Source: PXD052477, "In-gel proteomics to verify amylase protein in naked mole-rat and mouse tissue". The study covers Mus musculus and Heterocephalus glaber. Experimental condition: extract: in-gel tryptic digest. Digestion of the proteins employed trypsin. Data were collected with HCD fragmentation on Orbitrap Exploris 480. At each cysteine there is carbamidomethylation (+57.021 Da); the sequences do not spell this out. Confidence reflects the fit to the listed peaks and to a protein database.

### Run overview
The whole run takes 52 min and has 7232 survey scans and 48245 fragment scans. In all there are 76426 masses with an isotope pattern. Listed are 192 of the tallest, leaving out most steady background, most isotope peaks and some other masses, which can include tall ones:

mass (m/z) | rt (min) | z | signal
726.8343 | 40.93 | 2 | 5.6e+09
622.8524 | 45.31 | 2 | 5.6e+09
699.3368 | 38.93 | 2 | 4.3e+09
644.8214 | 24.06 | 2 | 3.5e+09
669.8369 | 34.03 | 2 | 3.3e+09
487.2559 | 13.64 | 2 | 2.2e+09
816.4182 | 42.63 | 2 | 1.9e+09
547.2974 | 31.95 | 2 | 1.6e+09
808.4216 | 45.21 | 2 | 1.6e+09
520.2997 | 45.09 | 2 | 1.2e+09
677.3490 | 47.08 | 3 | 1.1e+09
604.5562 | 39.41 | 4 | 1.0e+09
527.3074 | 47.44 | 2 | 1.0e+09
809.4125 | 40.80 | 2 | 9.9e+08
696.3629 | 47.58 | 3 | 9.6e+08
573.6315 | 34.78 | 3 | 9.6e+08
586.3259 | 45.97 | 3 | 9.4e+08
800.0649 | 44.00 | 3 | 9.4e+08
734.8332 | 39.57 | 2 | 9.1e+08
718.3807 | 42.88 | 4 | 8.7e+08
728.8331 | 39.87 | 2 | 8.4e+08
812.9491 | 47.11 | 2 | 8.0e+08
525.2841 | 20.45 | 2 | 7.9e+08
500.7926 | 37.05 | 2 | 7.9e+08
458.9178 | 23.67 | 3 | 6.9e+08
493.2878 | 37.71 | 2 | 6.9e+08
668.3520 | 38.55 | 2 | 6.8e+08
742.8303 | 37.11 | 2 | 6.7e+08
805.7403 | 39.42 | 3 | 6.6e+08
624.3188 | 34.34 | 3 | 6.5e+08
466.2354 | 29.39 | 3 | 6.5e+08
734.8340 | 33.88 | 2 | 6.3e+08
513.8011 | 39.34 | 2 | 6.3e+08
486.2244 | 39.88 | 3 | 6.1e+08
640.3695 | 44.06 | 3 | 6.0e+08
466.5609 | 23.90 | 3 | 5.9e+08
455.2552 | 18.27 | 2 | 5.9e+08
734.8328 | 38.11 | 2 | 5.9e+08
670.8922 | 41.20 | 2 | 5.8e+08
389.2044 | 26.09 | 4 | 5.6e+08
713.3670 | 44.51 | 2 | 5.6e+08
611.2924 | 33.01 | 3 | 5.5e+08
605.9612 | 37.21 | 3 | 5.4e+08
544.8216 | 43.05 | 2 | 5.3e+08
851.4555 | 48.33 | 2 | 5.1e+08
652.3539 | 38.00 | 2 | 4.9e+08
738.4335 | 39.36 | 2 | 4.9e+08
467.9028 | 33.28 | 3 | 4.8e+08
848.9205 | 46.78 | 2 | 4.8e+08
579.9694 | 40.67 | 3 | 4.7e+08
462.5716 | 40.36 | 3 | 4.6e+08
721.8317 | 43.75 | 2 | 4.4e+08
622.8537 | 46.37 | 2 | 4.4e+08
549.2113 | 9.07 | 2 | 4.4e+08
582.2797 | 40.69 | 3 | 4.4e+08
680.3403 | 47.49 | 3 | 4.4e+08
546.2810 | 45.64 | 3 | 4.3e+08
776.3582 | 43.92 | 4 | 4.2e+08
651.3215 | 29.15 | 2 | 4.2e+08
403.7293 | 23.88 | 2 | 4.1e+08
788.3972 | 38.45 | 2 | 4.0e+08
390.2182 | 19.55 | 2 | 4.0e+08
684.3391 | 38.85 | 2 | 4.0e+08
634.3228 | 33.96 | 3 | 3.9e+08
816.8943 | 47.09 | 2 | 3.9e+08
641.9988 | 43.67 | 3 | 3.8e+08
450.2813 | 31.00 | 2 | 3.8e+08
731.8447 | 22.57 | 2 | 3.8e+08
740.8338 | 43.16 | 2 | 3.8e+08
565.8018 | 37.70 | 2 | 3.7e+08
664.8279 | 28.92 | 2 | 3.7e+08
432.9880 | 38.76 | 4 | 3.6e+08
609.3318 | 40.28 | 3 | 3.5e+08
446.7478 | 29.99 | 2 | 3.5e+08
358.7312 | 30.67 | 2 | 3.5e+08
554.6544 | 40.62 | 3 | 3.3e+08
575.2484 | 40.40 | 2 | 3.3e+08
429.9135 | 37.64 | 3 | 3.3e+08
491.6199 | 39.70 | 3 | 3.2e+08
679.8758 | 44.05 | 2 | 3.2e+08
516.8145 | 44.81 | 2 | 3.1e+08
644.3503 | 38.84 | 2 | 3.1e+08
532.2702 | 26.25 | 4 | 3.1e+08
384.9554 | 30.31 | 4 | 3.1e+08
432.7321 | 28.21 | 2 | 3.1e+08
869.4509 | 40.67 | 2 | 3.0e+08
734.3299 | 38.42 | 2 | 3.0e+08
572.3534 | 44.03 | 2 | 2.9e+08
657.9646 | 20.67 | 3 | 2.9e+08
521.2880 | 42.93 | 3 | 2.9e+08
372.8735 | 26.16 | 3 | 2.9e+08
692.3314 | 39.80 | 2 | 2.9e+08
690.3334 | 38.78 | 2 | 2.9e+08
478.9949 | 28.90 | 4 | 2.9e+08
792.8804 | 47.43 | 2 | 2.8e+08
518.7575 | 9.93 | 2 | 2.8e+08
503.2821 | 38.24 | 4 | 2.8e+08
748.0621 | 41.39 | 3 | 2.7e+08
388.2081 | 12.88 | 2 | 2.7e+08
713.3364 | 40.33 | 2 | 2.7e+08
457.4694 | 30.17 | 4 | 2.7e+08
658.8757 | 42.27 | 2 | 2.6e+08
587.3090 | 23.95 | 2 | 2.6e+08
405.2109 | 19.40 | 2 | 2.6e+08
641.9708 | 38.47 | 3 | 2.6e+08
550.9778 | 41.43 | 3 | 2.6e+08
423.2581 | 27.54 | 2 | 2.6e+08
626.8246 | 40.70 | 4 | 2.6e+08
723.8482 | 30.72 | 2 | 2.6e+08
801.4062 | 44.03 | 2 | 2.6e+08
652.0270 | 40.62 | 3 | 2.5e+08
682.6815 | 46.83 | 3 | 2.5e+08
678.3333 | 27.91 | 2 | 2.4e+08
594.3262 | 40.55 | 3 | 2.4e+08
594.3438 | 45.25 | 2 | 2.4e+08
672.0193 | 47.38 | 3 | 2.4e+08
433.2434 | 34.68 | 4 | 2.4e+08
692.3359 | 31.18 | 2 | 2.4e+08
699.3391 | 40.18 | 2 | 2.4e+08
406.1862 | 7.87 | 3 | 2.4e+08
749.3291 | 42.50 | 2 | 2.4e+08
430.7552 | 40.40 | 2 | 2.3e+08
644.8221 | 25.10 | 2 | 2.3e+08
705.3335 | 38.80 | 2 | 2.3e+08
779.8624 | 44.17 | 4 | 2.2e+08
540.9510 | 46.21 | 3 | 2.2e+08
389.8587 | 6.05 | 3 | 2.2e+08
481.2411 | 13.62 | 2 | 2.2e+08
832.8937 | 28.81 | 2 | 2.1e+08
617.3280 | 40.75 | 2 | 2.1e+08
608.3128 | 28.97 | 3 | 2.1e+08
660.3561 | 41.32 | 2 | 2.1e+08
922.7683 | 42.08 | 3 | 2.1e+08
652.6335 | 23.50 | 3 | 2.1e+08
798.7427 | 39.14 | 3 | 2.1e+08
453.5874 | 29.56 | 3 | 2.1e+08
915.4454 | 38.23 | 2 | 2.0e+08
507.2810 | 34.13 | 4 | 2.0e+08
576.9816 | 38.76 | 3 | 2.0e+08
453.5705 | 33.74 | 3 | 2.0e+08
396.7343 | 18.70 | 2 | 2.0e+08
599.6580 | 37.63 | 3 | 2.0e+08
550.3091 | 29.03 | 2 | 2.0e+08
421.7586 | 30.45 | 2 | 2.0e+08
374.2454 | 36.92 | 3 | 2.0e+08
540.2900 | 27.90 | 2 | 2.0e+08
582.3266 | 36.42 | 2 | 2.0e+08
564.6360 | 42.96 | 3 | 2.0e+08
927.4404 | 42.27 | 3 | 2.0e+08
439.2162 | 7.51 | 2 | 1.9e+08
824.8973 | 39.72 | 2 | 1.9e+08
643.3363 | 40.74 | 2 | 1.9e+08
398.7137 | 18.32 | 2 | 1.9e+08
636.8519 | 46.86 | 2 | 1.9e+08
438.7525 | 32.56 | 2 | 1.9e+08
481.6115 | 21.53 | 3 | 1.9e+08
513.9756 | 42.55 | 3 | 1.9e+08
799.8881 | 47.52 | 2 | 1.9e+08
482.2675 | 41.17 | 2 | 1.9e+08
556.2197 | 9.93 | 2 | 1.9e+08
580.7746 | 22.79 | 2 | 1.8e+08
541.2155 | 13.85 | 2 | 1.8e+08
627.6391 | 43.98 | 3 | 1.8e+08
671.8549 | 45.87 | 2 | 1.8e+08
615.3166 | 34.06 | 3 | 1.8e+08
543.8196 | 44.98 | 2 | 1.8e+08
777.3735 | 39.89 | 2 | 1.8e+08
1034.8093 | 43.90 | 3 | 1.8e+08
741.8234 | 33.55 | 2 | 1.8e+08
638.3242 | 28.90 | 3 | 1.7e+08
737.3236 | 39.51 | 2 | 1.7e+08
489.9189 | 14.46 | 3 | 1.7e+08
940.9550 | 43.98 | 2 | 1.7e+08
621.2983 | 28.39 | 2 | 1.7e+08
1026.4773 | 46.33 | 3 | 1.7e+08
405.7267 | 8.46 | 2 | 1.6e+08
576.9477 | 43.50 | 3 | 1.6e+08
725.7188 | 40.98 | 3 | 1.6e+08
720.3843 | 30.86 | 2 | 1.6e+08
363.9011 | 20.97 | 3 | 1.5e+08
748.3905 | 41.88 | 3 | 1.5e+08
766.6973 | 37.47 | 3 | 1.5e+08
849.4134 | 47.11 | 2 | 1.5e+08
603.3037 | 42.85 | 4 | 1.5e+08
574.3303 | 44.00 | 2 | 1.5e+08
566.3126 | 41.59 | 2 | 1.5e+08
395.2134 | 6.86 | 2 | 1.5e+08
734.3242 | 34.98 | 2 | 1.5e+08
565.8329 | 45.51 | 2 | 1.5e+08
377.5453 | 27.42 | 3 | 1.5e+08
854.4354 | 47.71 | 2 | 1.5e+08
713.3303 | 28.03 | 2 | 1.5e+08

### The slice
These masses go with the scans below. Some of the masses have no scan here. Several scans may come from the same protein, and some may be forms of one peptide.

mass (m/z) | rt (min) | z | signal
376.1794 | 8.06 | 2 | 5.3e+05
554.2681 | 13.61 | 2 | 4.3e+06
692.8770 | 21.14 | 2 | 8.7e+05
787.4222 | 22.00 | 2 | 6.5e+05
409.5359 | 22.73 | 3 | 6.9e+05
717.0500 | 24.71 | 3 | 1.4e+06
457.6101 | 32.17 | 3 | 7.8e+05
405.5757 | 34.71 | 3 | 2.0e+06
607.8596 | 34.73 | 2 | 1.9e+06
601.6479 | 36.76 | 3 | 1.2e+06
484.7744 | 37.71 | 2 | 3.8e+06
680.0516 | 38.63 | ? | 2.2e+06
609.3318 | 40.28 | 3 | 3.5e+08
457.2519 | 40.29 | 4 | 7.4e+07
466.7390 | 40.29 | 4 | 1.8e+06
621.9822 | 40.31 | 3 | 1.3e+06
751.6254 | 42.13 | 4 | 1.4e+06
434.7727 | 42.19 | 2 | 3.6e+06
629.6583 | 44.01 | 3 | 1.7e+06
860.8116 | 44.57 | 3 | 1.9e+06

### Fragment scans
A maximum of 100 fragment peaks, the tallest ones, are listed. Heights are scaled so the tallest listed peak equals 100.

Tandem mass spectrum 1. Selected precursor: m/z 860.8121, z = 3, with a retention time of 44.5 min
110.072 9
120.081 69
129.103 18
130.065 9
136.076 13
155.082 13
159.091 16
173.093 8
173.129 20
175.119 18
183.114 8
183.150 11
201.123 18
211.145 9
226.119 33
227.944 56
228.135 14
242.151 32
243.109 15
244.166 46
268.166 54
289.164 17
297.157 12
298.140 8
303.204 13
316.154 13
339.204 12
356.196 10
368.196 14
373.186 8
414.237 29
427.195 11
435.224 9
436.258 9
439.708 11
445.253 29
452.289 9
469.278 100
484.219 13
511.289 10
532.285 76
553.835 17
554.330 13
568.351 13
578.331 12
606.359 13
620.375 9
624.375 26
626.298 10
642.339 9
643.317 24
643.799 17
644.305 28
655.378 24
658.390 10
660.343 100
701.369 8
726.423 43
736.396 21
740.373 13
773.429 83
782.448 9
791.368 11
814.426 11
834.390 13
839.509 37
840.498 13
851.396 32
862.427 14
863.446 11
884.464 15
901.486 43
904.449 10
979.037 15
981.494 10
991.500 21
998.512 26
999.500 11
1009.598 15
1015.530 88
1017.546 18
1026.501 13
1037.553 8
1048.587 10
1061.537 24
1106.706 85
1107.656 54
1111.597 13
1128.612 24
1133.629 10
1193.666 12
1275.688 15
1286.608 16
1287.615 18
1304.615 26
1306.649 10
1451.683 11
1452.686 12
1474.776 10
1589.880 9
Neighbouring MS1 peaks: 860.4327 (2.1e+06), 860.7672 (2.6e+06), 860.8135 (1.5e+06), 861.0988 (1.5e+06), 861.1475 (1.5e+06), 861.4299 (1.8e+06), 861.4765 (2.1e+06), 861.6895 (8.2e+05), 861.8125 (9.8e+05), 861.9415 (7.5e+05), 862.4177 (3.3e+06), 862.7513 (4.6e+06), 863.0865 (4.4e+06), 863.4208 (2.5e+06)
Best candidate: ATIQPLPQAAGPSNQPGLLASVPQPK
Chance of being right: 99%
Also possible: none found
From: AP2-associated protein kinase 1 (Aak1, A0AAX6QZF4, Heterocephalus glaber)
Ion assignments:
- y4, 469.278
- b3-H2O, 268.166
- y2, 244.166
- y7, 726.423
- y8, 839.509
- AGP internal, 226.119
- b4, 414.237
- b6, 624.375
- b12-NH3, 1128.612
- y6, 655.378
- y1-H2O, 129.103
- y11^2, 553.835
- y20^2, 979.037
- y10, 1009.598
- PQAA internal, 368.196
- b6-H2O, 606.359
- b2-H2O, 155.082
- y5, 568.351
- PLPQAA internal, 578.331
- IQP internal, 339.204
- PQA internal, 297.157
- PSNQ internal, 427.195
- b15, 1474.776
- b11, 1048.587
- b5, 511.289
- y16, 1589.880
- IQPL internal, 452.289
- QPLP internal, 436.258
- b2, 173.093

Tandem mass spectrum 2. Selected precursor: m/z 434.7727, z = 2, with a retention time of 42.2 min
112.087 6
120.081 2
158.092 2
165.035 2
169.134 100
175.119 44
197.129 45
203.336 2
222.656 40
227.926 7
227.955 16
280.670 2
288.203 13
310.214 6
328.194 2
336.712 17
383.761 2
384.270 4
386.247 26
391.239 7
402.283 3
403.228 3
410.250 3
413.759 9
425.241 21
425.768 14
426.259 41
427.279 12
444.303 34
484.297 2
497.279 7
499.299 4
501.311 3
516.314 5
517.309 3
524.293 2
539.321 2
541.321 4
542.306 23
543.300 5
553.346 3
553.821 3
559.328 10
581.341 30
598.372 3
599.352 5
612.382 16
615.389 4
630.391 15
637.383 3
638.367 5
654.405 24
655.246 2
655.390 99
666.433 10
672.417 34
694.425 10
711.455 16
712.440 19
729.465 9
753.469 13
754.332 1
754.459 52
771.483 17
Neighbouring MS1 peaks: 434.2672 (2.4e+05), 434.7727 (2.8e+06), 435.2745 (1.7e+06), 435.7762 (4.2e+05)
Best candidate: PVLDRIR
Chance of being right: 99%
Also possible: none found
From: Tubulin alpha-4A chain (Tuba4a, P68368, Mus musculus) (or a close relative)
Ion assignments:
- a2, 169.134
- y5-NH3, 655.390
- y6-NH3, 754.459
- b2, 197.129
- y1, 175.119
- parent-NH3^2, 426.259
- y5, 672.417
- y3, 444.303
- b5, 581.341
- y6^2, 386.247
- y5-H2O, 654.405
- y4-NH3, 542.306
- b4, 425.241
- y6, 771.483
- y5^2, 336.712
- parent-H2O^2, 425.768
- y2, 288.203
- y6-H2O, 753.469
- y3-NH3, 427.279
- y4, 559.328
- b6, 694.425
- a6, 666.433
- imm. R-NH3, 112.087
- b3, 310.214
- y4-H2O, 541.321
- a5, 553.346
- y5-NH3^2, 328.194
- y1-NH3, 158.092

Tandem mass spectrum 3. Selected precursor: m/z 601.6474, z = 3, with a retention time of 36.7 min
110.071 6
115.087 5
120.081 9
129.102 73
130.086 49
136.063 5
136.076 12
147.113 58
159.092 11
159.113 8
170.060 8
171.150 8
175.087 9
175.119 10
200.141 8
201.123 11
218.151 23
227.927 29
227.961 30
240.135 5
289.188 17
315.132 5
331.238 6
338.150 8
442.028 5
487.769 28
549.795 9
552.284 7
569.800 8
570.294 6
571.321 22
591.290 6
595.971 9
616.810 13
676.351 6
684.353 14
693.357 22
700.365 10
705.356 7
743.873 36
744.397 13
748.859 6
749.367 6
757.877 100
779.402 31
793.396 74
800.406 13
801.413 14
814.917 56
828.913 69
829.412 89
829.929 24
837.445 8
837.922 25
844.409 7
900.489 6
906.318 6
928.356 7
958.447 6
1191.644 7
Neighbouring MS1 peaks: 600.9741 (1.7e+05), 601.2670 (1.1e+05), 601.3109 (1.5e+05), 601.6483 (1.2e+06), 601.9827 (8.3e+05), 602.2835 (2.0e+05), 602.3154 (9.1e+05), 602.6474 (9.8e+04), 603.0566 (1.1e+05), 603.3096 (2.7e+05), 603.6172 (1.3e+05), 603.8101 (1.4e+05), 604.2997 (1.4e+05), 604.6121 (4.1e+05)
Best candidate: SVRLDEELREASEAAK
Chance of being right: 99%
Also possible: none found
From: Protein prune homolog 2 (Prune2, Q52KR3, Mus musculus)
Ion assignments:
- b13^2, 757.877
- b7, 829.412
- b14^2, 793.396
- y1-H2O, 129.102
- b15^2, 828.913
- y1, 147.113
- y1-NH3, 130.086
- y9^2, 487.769
- y2, 218.151
- b5, 571.321
- b12^2, 693.357
- y3, 289.188
- b12-H2O^2, 684.353
- a7, 801.413
- y14-NH3^2, 800.406
- y11^2, 616.810
- y2-NH3, 201.123
- b6, 700.365
- parent-NH3^3, 595.971
- b9^2, 549.795
- y2-H2O, 200.141
- a2, 159.113
- y10^2, 552.284
- y8-NH3, 844.409
- b13-NH3^2, 749.367

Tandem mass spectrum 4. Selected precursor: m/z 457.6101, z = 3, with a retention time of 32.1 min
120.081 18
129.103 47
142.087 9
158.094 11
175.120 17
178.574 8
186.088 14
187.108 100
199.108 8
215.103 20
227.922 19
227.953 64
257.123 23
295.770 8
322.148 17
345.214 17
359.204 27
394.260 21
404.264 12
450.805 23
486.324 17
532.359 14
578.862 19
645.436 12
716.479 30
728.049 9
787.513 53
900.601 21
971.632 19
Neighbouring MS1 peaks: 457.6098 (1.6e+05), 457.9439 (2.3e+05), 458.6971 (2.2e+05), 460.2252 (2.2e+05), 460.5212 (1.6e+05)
Best candidate: DVNAAIAAIKTKR
Chance of being right: 99%
Also possible: none found
From: Tubulin alpha-4A chain (Tuba4a, P68368, Mus musculus)
Ion assignments:
- a2, 187.108
- y7, 787.513
- y6, 716.479
- NAA internal, 257.123
- y8^2, 450.805
- y8, 900.601
- y7^2, 394.260
- b2, 215.103
- y9, 971.632
- y11^2, 578.862
- y1, 175.120
- y9^2, 486.324
- NA internal, 186.088
- y4, 532.359
- y5, 645.436
- y3, 404.264
- y1-NH3, 158.094

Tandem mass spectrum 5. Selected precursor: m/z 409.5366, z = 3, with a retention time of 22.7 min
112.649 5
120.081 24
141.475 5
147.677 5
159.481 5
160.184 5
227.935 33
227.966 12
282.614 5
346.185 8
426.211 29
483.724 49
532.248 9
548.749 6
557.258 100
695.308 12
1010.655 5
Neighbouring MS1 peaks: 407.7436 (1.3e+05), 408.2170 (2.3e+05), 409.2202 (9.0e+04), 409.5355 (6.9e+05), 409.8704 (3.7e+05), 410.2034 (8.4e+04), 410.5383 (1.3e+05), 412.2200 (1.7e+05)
Best candidate: LFDRYGENGR
Chance of being right: 99%
Also possible: none found
From: Zinc transporter ZIP10 (Slc39a10, Q6P5F6, Mus musculus)
Ion assignments:
- y9^2, 557.258
- y8^2, 483.724
- y7^2, 426.211
- imm. F, 120.081
- y6, 695.308
- y5, 532.248
- y3, 346.185
- y9-NH3^2, 548.749

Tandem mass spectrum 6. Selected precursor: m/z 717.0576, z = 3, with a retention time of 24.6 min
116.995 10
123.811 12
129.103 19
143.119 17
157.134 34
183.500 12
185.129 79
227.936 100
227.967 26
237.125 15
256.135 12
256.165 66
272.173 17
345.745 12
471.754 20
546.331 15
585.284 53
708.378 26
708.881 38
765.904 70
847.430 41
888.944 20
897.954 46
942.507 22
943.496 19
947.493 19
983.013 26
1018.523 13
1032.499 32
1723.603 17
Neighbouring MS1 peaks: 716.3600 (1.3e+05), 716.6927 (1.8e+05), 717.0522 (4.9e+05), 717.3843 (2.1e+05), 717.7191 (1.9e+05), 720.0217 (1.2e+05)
Best candidate: LAAISNTVLFLEEYYKFK
Chance of being right: 60%
Also possible: none found
From: Tripartite motif-containing protein 16 isoform X1 (Trim16, A0AAX6QD56, Heterocephalus glaber), if the peptide is right
Ion assignments:
- b2, 185.129
- b3, 256.165
- y13^2, 847.430
- a2, 157.134
- y16^2, 983.013
- y15^2, 947.493
- y17^2, 1018.523

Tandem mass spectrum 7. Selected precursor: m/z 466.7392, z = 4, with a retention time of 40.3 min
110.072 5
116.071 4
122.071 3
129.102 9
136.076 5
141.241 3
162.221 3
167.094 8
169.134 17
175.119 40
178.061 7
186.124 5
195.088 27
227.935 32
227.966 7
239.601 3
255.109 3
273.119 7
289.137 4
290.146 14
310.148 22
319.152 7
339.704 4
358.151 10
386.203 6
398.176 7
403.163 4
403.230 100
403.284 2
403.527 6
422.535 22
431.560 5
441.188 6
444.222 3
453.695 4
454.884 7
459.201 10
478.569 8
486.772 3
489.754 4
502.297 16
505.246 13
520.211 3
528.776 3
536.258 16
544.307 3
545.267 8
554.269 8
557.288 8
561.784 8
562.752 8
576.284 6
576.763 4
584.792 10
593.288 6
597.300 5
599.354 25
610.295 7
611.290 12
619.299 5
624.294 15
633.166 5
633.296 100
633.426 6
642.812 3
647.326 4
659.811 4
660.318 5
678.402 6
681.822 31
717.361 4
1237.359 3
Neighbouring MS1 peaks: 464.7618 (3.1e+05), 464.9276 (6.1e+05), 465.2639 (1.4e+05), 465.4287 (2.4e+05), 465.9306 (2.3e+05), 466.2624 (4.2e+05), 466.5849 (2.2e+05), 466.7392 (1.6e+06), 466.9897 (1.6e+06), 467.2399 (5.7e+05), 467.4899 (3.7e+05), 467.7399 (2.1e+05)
Best candidate: GHYTIGKEIIDPVLDR and a calcium ion in place of two protons (+37.947 Da), position not fixed by the fragments
Chance of being right: 90%
Also possible: none found
From: Tubulin alpha-4A chain (Tuba4a, P68368, Mus musculus)
Ion assignments:
- y3, 403.230
- b11^2, 633.296
- y1, 175.119
- b12^2, 681.822
- b2, 195.088
- y5, 599.354
- b11^3, 422.535
- y4, 502.297
- b11-H2O^2, 624.294
- y2, 290.146
- b6-H2O, 611.290
- b3, 358.151
- b4, 459.201
- y9-H2O^2, 545.267
- y9^2, 554.269
- a2, 167.094
- y14^3, 557.288
- b12^3, 454.884
- y2-NH3, 273.119
- y3-NH3, 386.203
- b4-H2O, 441.188
- imm. H, 110.072
- imm. Y, 136.076
- y11^3, 431.560
- GK internal, 186.124
- y8^2, 489.754

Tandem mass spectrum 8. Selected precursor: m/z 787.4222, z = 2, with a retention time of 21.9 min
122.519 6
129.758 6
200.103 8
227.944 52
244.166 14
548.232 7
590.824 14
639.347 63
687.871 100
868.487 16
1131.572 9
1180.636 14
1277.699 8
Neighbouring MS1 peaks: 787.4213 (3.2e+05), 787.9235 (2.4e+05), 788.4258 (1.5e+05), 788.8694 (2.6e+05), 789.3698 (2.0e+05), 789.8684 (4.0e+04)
Best candidate: AQPPPSQPLAQSQPK
Chance of being right: 90%
Also possible: none found
From: AP2-associated protein kinase 1 (Aak1, A0AAX6QZF4, Heterocephalus glaber)
Ion assignments:
- y13^2, 687.871
- y12^2, 639.347
- y8, 868.487
- y11, 1180.636
- y11^2, 590.824
- y2, 244.166
- b2, 200.103
- y12, 1277.699

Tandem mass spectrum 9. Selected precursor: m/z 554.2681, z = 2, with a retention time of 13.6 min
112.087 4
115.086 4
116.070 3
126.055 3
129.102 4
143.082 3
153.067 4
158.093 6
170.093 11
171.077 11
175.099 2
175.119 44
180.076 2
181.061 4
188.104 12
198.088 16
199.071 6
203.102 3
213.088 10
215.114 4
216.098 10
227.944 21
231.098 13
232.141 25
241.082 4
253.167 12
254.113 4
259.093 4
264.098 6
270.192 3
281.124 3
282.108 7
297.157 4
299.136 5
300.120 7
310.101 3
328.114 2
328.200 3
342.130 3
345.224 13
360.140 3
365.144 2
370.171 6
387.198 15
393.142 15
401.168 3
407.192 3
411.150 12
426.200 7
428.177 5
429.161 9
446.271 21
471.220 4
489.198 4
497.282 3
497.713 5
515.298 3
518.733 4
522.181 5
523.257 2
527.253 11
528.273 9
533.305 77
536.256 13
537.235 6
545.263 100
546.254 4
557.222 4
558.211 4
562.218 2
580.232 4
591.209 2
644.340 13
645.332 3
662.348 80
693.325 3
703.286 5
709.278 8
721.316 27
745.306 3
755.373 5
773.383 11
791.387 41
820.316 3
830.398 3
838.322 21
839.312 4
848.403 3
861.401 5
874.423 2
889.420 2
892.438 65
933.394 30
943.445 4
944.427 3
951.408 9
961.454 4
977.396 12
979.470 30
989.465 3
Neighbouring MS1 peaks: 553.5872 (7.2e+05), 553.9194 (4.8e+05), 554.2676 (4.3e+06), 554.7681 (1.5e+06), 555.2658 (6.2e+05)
Best candidate: QSTEESTIGR
Chance of being right: 99%
Also possible: none found
From: Zinc transporter ZIP10 (Slc39a10, Q6P5F6, Mus musculus)
Ion assignments:
- parent-H2O^2, 545.263
- y6, 662.348
- y5, 533.305
- y8, 892.438
- y1, 175.119
- y7, 791.387
- y9, 979.470
- y2, 232.141
- y4, 446.271
- b2-H2O, 198.088
- y7-H2O^2, 387.198
- y3, 345.224
- y6-H2O, 644.340
- TE internal, 231.098
- a2, 188.104
- y7-H2O, 773.383
- b2, 216.098
- TE-H2O internal, 213.088
- b4-NH3, 429.161
- b3-NH3, 300.120
- b2-NH3, 199.071
- y1-NH3, 158.093
- b4-H2O, 428.177
- b3-H2O, 299.136
- imm. R-NH3, 112.087
- EE internal, 259.093
- EE-H2O internal, 241.082
- y2-NH3, 215.114
- y9-H2O, 961.454
- b5-H2O, 557.222
- TEE-H2O internal, 342.130
- y5-H2O, 515.298
- TE-CO internal, 203.102
- b7-H2O, 745.306
- TEE internal, 360.140
- y3-NH3, 328.200
- y8-H2O, 874.423

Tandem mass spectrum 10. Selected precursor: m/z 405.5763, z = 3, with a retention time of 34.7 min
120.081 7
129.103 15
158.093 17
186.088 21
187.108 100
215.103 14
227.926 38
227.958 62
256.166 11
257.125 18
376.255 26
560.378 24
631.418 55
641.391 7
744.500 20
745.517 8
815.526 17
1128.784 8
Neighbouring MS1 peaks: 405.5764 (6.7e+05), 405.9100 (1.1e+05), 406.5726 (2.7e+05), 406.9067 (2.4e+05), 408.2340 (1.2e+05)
Relative to scan 4, this peptide measures about 156.10 Da lighter. Shared peaks include scan 4's b2. Moved by the same mass: scan 4's y4 to 376.255 (y3 here), y6 to 560.378 (y5 here), y7 to 631.418 (y6 here), y8 to 744.500 (y7 here).
Best candidate: DVNAAIAAIKTK
Chance of being right: 99%
Also possible: none found
From: Tubulin alpha-4A chain (Tuba4a, P68368, Mus musculus)
Ion assignments:
- a2, 187.108
- y6, 631.418
- y3, 376.255
- y5, 560.378
- NA internal, 186.088
- y7, 744.500
- NAA internal, 257.125
- NA-CO internal, 158.093
- y1-H2O, 129.103
- b2, 215.103
- AAI internal, 256.166

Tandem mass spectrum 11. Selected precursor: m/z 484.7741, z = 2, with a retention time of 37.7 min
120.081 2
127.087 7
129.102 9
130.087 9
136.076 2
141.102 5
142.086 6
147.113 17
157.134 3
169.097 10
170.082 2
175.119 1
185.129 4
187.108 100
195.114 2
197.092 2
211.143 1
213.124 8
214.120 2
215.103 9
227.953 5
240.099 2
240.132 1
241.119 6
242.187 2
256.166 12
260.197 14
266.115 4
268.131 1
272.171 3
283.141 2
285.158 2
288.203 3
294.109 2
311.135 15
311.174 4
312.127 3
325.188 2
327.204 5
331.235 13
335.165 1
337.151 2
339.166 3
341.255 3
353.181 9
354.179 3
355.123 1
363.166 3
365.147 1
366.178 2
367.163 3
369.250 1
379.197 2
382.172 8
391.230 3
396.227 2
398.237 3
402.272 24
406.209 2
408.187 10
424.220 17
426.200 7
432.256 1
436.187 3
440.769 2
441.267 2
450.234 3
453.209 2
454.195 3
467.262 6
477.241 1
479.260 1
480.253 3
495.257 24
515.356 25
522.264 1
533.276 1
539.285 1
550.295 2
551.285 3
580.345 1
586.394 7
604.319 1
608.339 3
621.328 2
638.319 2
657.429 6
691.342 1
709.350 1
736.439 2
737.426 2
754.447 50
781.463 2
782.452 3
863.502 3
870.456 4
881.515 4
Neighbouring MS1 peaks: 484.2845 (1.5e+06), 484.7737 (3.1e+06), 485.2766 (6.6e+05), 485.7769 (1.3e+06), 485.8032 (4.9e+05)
Best candidate: DVN[-17.0265]AAIAAIK
Chance of being right: 90%
Also possible: none found
From: Tubulin alpha-4A chain (Tuba4a, P68368, Mus musculus)
Ion assignments:
- a2, 187.108
- y8, 754.447
- y5, 515.356
- y4, 402.272
- y1, 147.113
- y2, 260.197
- y3, 331.235
- AAI internal, 256.166
- N[-17.0265]AAI internal, 353.181
- y1-H2O, 129.102
- y1-NH3, 130.087
- b2, 215.103
- y6, 586.394
- a5, 426.200
- y7, 657.429
- AAIA internal, 327.204
- AI internal, 185.129
- b5, 454.195
- b5-H2O, 436.187
- VN[-17.0265]AA internal, 339.166
- AI-CO internal, 157.134
- b2-H2O, 197.092
- b7, 638.319
- y8-NH3, 737.426
- b3-H2O, 294.109
- N[-17.0265]AA internal, 240.099
- y2-H2O, 242.187
- b8, 709.350
- b4-H2O, 365.147
- VN[-17.0265]A internal, 268.131
- b8-H2O, 691.342
- IAAI internal, 369.250

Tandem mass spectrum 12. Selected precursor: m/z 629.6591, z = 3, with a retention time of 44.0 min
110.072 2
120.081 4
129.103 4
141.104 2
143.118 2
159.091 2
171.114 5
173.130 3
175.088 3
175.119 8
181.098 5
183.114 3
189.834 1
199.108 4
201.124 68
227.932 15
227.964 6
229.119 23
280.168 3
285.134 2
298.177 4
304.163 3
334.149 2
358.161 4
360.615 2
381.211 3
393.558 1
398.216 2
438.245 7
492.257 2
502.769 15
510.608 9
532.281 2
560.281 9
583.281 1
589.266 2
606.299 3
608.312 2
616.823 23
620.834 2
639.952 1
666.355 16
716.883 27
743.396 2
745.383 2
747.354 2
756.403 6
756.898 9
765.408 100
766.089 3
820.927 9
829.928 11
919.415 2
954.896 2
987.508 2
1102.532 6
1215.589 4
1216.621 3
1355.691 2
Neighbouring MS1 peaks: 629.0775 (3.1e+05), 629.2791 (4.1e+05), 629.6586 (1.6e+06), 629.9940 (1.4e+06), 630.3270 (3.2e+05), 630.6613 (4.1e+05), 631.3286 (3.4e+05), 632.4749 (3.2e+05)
Best candidate: DLEPTVIDEIRNGPYR
Chance of being right: 99%
Also possible: none found
From: Tubulin alpha-4A chain (Tuba4a, P68368, Mus musculus)
Ion assignments:
- y13^2, 765.408
- a2, 201.124
- y12^2, 716.883
- y10^2, 616.823
- b2, 229.119
- y11^2, 666.355
- y8^2, 502.769
- y14^2, 829.928
- y13-NH3^2, 756.898
- y13^3, 510.608
- y9^2, 560.281
- y14-H2O^2, 820.927
- y1, 175.119
- y7^2, 438.245
- y13-H2O^2, 756.403
- y9-NH3, 1102.532
- PT-CO internal, 171.114
- PT-H2O internal, 181.098
- PT internal, 199.108
- PTV internal, 298.177
- b3, 358.161
- PTV-H2O internal, 280.168
- y5, 606.299
- y10-NH3^2, 608.312
- y4, 492.257
- y8-NH3, 987.508

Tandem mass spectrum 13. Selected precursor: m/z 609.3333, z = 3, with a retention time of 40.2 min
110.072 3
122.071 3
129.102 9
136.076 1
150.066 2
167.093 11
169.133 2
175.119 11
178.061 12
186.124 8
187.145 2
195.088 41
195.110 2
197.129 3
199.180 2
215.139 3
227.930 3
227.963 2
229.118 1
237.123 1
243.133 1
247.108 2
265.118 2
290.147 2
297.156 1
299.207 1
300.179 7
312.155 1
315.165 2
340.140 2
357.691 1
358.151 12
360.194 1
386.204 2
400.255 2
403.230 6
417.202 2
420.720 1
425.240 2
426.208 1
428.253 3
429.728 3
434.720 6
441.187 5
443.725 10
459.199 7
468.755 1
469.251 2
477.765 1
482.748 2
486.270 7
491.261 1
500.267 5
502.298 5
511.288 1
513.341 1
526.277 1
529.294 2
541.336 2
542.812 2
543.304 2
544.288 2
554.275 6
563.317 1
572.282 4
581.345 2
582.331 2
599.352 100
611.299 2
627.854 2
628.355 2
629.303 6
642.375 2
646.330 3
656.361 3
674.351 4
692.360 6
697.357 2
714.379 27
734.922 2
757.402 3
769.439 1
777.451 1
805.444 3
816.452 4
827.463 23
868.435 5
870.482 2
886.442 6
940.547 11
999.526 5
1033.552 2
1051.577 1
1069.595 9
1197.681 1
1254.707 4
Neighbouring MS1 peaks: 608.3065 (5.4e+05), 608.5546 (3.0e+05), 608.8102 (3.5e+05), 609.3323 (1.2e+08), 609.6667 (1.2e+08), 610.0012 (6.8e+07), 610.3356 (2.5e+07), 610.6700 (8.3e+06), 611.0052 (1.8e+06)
Against scan 7, this peptide measures about 37.95 Da lighter. Shared peaks include that scan's b2, b3, b4, y1, y2, y3, y4 and y5.
Best candidate: GHYTIGKEIIDPVLDR
Chance of being right: 99%
Also possible: none found
From: Tubulin alpha-4A chain (Tuba4a, P68368, Mus musculus)
Ion assignments:
- y5, 599.352
- b2, 195.088
- y6, 714.379
- y7, 827.463
- b3, 358.151
- y1, 175.119
- a2, 167.093
- y8, 940.547
- b8^2, 443.725
- y9, 1069.595
- GK internal, 186.124
- y5^2, 300.179
- b4, 459.199
- b8-H2O^2, 434.720
- b6, 629.303
- y3, 403.230
- b8, 886.442
- b5-H2O, 554.275
- b9^2, 500.267
- b4-H2O, 441.187
- b9, 999.526
- y4, 502.298
- b8-H2O, 868.435
- b5, 572.282
- y14^2, 816.452
- y11, 1254.707
- b7, 757.402
- TI internal, 215.139
- IGKE internal, 428.253
- PV internal, 197.129
- imm. H, 110.072
- y11^2 13C, 628.355
- YT internal, 265.118
- TIGK internal, 400.255
- y3-NH3, 386.204
- y11^2, 627.854
- TI-CO internal, 187.145
- GKE internal, 315.165
- a5, 544.288
- b6-H2O, 611.299
- IDPV internal, 425.240
- b3-H2O, 340.140
- YT-H2O internal, 247.108
- y2, 290.147
- y13^2, 734.922
- PV-CO internal, 169.133
- y6-NH3, 697.357
- y5-H2O, 581.345
- imm. Y, 136.076
- IGK internal, 299.207
- GKE-H2O internal, 297.156
- DPV internal, 312.155
- ID internal, 229.118
- y6^2, 357.691
- y10, 1197.681
- YT-CO internal, 237.123
- y9-H2O, 1051.577
- b9-H2O^2, 491.261
- EI internal, 243.133

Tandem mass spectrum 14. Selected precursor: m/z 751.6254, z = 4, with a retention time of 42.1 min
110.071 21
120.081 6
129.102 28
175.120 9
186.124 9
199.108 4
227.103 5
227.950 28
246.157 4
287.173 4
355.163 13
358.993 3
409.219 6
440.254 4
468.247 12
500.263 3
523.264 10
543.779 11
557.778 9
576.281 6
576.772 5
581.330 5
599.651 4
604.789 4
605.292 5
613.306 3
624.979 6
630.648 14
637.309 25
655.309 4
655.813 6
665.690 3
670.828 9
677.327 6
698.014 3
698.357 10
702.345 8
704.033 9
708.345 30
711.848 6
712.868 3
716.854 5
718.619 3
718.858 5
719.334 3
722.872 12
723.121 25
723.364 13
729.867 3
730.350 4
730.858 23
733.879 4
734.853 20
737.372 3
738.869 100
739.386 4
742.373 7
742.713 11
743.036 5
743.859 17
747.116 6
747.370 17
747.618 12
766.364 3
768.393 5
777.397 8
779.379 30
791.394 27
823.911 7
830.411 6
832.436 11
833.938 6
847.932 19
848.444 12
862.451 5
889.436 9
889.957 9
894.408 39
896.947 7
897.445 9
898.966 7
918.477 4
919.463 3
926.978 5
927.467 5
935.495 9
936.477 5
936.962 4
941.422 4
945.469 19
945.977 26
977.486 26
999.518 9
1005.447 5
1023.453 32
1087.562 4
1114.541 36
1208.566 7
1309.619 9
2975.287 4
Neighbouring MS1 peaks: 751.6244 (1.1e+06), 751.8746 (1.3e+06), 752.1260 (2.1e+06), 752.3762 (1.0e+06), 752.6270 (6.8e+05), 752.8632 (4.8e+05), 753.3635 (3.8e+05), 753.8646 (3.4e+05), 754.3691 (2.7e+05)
Best candidate: N[+0.9840]GPYRQLFHPEQLITGKEDAANNYAR
Chance of being right: 85%
Also possible: NGPYRQ[+0.9840]LFHPEQLITGKEDAANNYAR, probability 10%
From: Tubulin alpha-4A chain (Tuba4a, P68368, Mus musculus)
Ion assignments (top candidate):
- y8, 894.408
- b9, 1114.541
- y9, 1023.453
- y6, 708.345
- y7, 779.379
- b13^2, 791.394
- b8, 977.486
- y17^2 13C, 945.977
- y5, 637.309
- y25^4 13C, 723.121
- imm. H, 110.071
- b12^2, 734.853
- y17^2, 945.469
- b14^2, 847.932
- parent-NH3^4, 747.370
- y17^3, 630.648
- PEQ internal, 355.163
- parent-NH3^4 13C, 747.618
- y25^4, 722.872
- PEQL internal, 468.247
- b19^3 13C, 742.713
- y15^2, 832.436
- y4, 523.264
- y16^2 13C, 897.445
- y12, 1309.619
- b18^3, 704.033
- b15-NH3^2, 889.957
- y1, 175.120
- GK internal, 186.124
- b11^2, 670.828
- b9^2, 557.778
- b19^3, 742.373
- y16^2, 896.947
- y15-NH3^2, 823.911
- y11, 1208.566
- y10^2, 576.281
- y13^2, 711.848
- y3, 409.219
- b7, 830.411
- parent-H2O^4, 747.116
- imm. F, 120.081
- y12^2 13C, 655.813
- y14^2, 768.393
- y11^2 13C, 605.292
- y17-H2O^2, 936.477
- PEQLI internal, 581.330
- y9-H2O, 1005.447
- b16^2, 926.978
- PE internal, 227.103
- y11^2, 604.789
- y17-NH3^2, 936.962
- TGK internal, 287.173
- y12^2, 655.309
- PE-CO internal, 199.108
- y2, 246.157

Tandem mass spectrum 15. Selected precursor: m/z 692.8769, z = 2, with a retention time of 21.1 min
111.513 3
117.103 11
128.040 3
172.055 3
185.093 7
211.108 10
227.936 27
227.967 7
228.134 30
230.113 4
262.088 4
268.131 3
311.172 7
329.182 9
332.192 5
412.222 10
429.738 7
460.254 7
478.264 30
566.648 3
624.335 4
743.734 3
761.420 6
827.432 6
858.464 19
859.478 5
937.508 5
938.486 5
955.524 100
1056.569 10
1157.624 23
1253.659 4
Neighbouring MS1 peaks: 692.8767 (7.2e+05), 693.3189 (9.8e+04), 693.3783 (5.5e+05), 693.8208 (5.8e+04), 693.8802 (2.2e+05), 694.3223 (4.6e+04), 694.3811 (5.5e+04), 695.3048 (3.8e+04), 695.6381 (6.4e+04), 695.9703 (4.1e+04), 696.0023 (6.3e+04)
Best candidate: VQTTPPSTIQGQK
Chance of being right: 99%
Also possible: none found
From: AP2-associated protein kinase 1 (Aak1, A0AAX6QZF4, Heterocephalus glaber)
Ion assignments:
- y9, 955.524
- b2, 228.134
- y9^2, 478.264
- y11, 1157.624
- y8, 858.464
- b2-NH3, 211.108
- y10, 1056.569
- b4-H2O, 412.222
- b3, 329.182
- y8^2, 429.738
- PS internal, 185.093
- b3-H2O, 311.172
- y4, 460.254
- y7, 761.420
- y9-NH3, 938.486
- y9-H2O, 937.508
- y3, 332.192
- QT internal, 230.113
- b6, 624.335

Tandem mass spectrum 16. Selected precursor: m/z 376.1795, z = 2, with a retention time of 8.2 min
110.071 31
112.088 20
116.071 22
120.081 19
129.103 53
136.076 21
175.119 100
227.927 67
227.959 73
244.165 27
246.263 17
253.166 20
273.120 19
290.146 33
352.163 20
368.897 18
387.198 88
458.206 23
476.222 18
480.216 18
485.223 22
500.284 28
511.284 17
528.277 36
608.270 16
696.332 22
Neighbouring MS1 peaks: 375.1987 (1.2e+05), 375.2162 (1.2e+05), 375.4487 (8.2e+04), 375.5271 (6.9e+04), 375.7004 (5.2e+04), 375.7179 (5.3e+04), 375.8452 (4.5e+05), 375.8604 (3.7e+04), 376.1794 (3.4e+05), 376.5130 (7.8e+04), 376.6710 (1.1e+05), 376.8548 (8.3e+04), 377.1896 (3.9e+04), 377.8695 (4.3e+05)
Best candidate: unknown

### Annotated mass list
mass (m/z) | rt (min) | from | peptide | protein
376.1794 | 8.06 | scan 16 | unknown | -
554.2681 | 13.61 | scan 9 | QSTEESTIGR | Slc39a10
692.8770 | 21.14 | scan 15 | VQTTPPSTIQGQK | Aak1
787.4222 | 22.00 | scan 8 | AQPPPSQPLAQSQPK | Aak1
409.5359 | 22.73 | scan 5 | LFDRYGENGR | Slc39a10
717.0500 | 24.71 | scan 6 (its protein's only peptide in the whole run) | LAAISNTVLFLEEYYKFK (uncertain) | Trim16, if the peptide is right (rests on one peptide)
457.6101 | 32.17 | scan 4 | DVNAAIAAIKTKR | Tuba4a
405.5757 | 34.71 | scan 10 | DVNAAIAAIKTK | Tuba4a
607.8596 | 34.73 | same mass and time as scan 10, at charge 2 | DVNAAIAAIKTK | Tuba4a
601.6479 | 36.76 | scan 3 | SVRLDEELREASEAAK | Prune2
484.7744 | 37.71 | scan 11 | DVN[-17.0265]AAIAAIK | Tuba4a
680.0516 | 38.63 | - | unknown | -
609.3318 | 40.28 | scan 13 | GHYTIGKEIIDPVLDR | Tuba4a
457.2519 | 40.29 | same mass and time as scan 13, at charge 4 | GHYTIGKEIIDPVLDR | Tuba4a
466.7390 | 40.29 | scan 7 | GHYTIGKEIIDPVLDR with a calcium ion in place of two protons (+37.947 Da); the site is not settled | Tuba4a
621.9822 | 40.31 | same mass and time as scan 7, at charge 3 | GHYTIGKEIIDPVLDR + a calcium ion in place of two protons (+37.947 Da) (site open) | Tuba4a
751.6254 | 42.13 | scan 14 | N[+0.9840]GPYRQLFHPEQLITGKEDAANNYAR (site uncertain) | Tuba4a
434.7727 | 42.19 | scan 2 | PVLDRIR | Tuba4a (or a close relative)
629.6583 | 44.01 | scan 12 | DLEPTVIDEIRNGPYR | Tuba4a
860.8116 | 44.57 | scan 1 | ATIQPLPQAAGPSNQPGLLASVPQPK | Aak1

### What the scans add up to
- Scans 1, 8 and 15: 3 peptides of AP2-associated protein kinase 1 (Aak1, A0AAX6QZF4, Heterocephalus glaber). These scans cover residues 394-434 and 605-617 of its 969 residues.
- Scans 2, 4, 7, 10, 11, 12, 13 and 14: 7 peptides of Tubulin alpha-4A chain (Tuba4a, P68368, Mus musculus). These scans cover residues 69-123 and 327-339 of its 448 residues. 1 of the peptides could also come from a close relative.
- Scans 5 and 9: 2 peptides of Zinc transporter ZIP10 (Slc39a10, Q6P5F6, Mus musculus). These scans cover residues 67-76 and 536-545 of its 833 residues.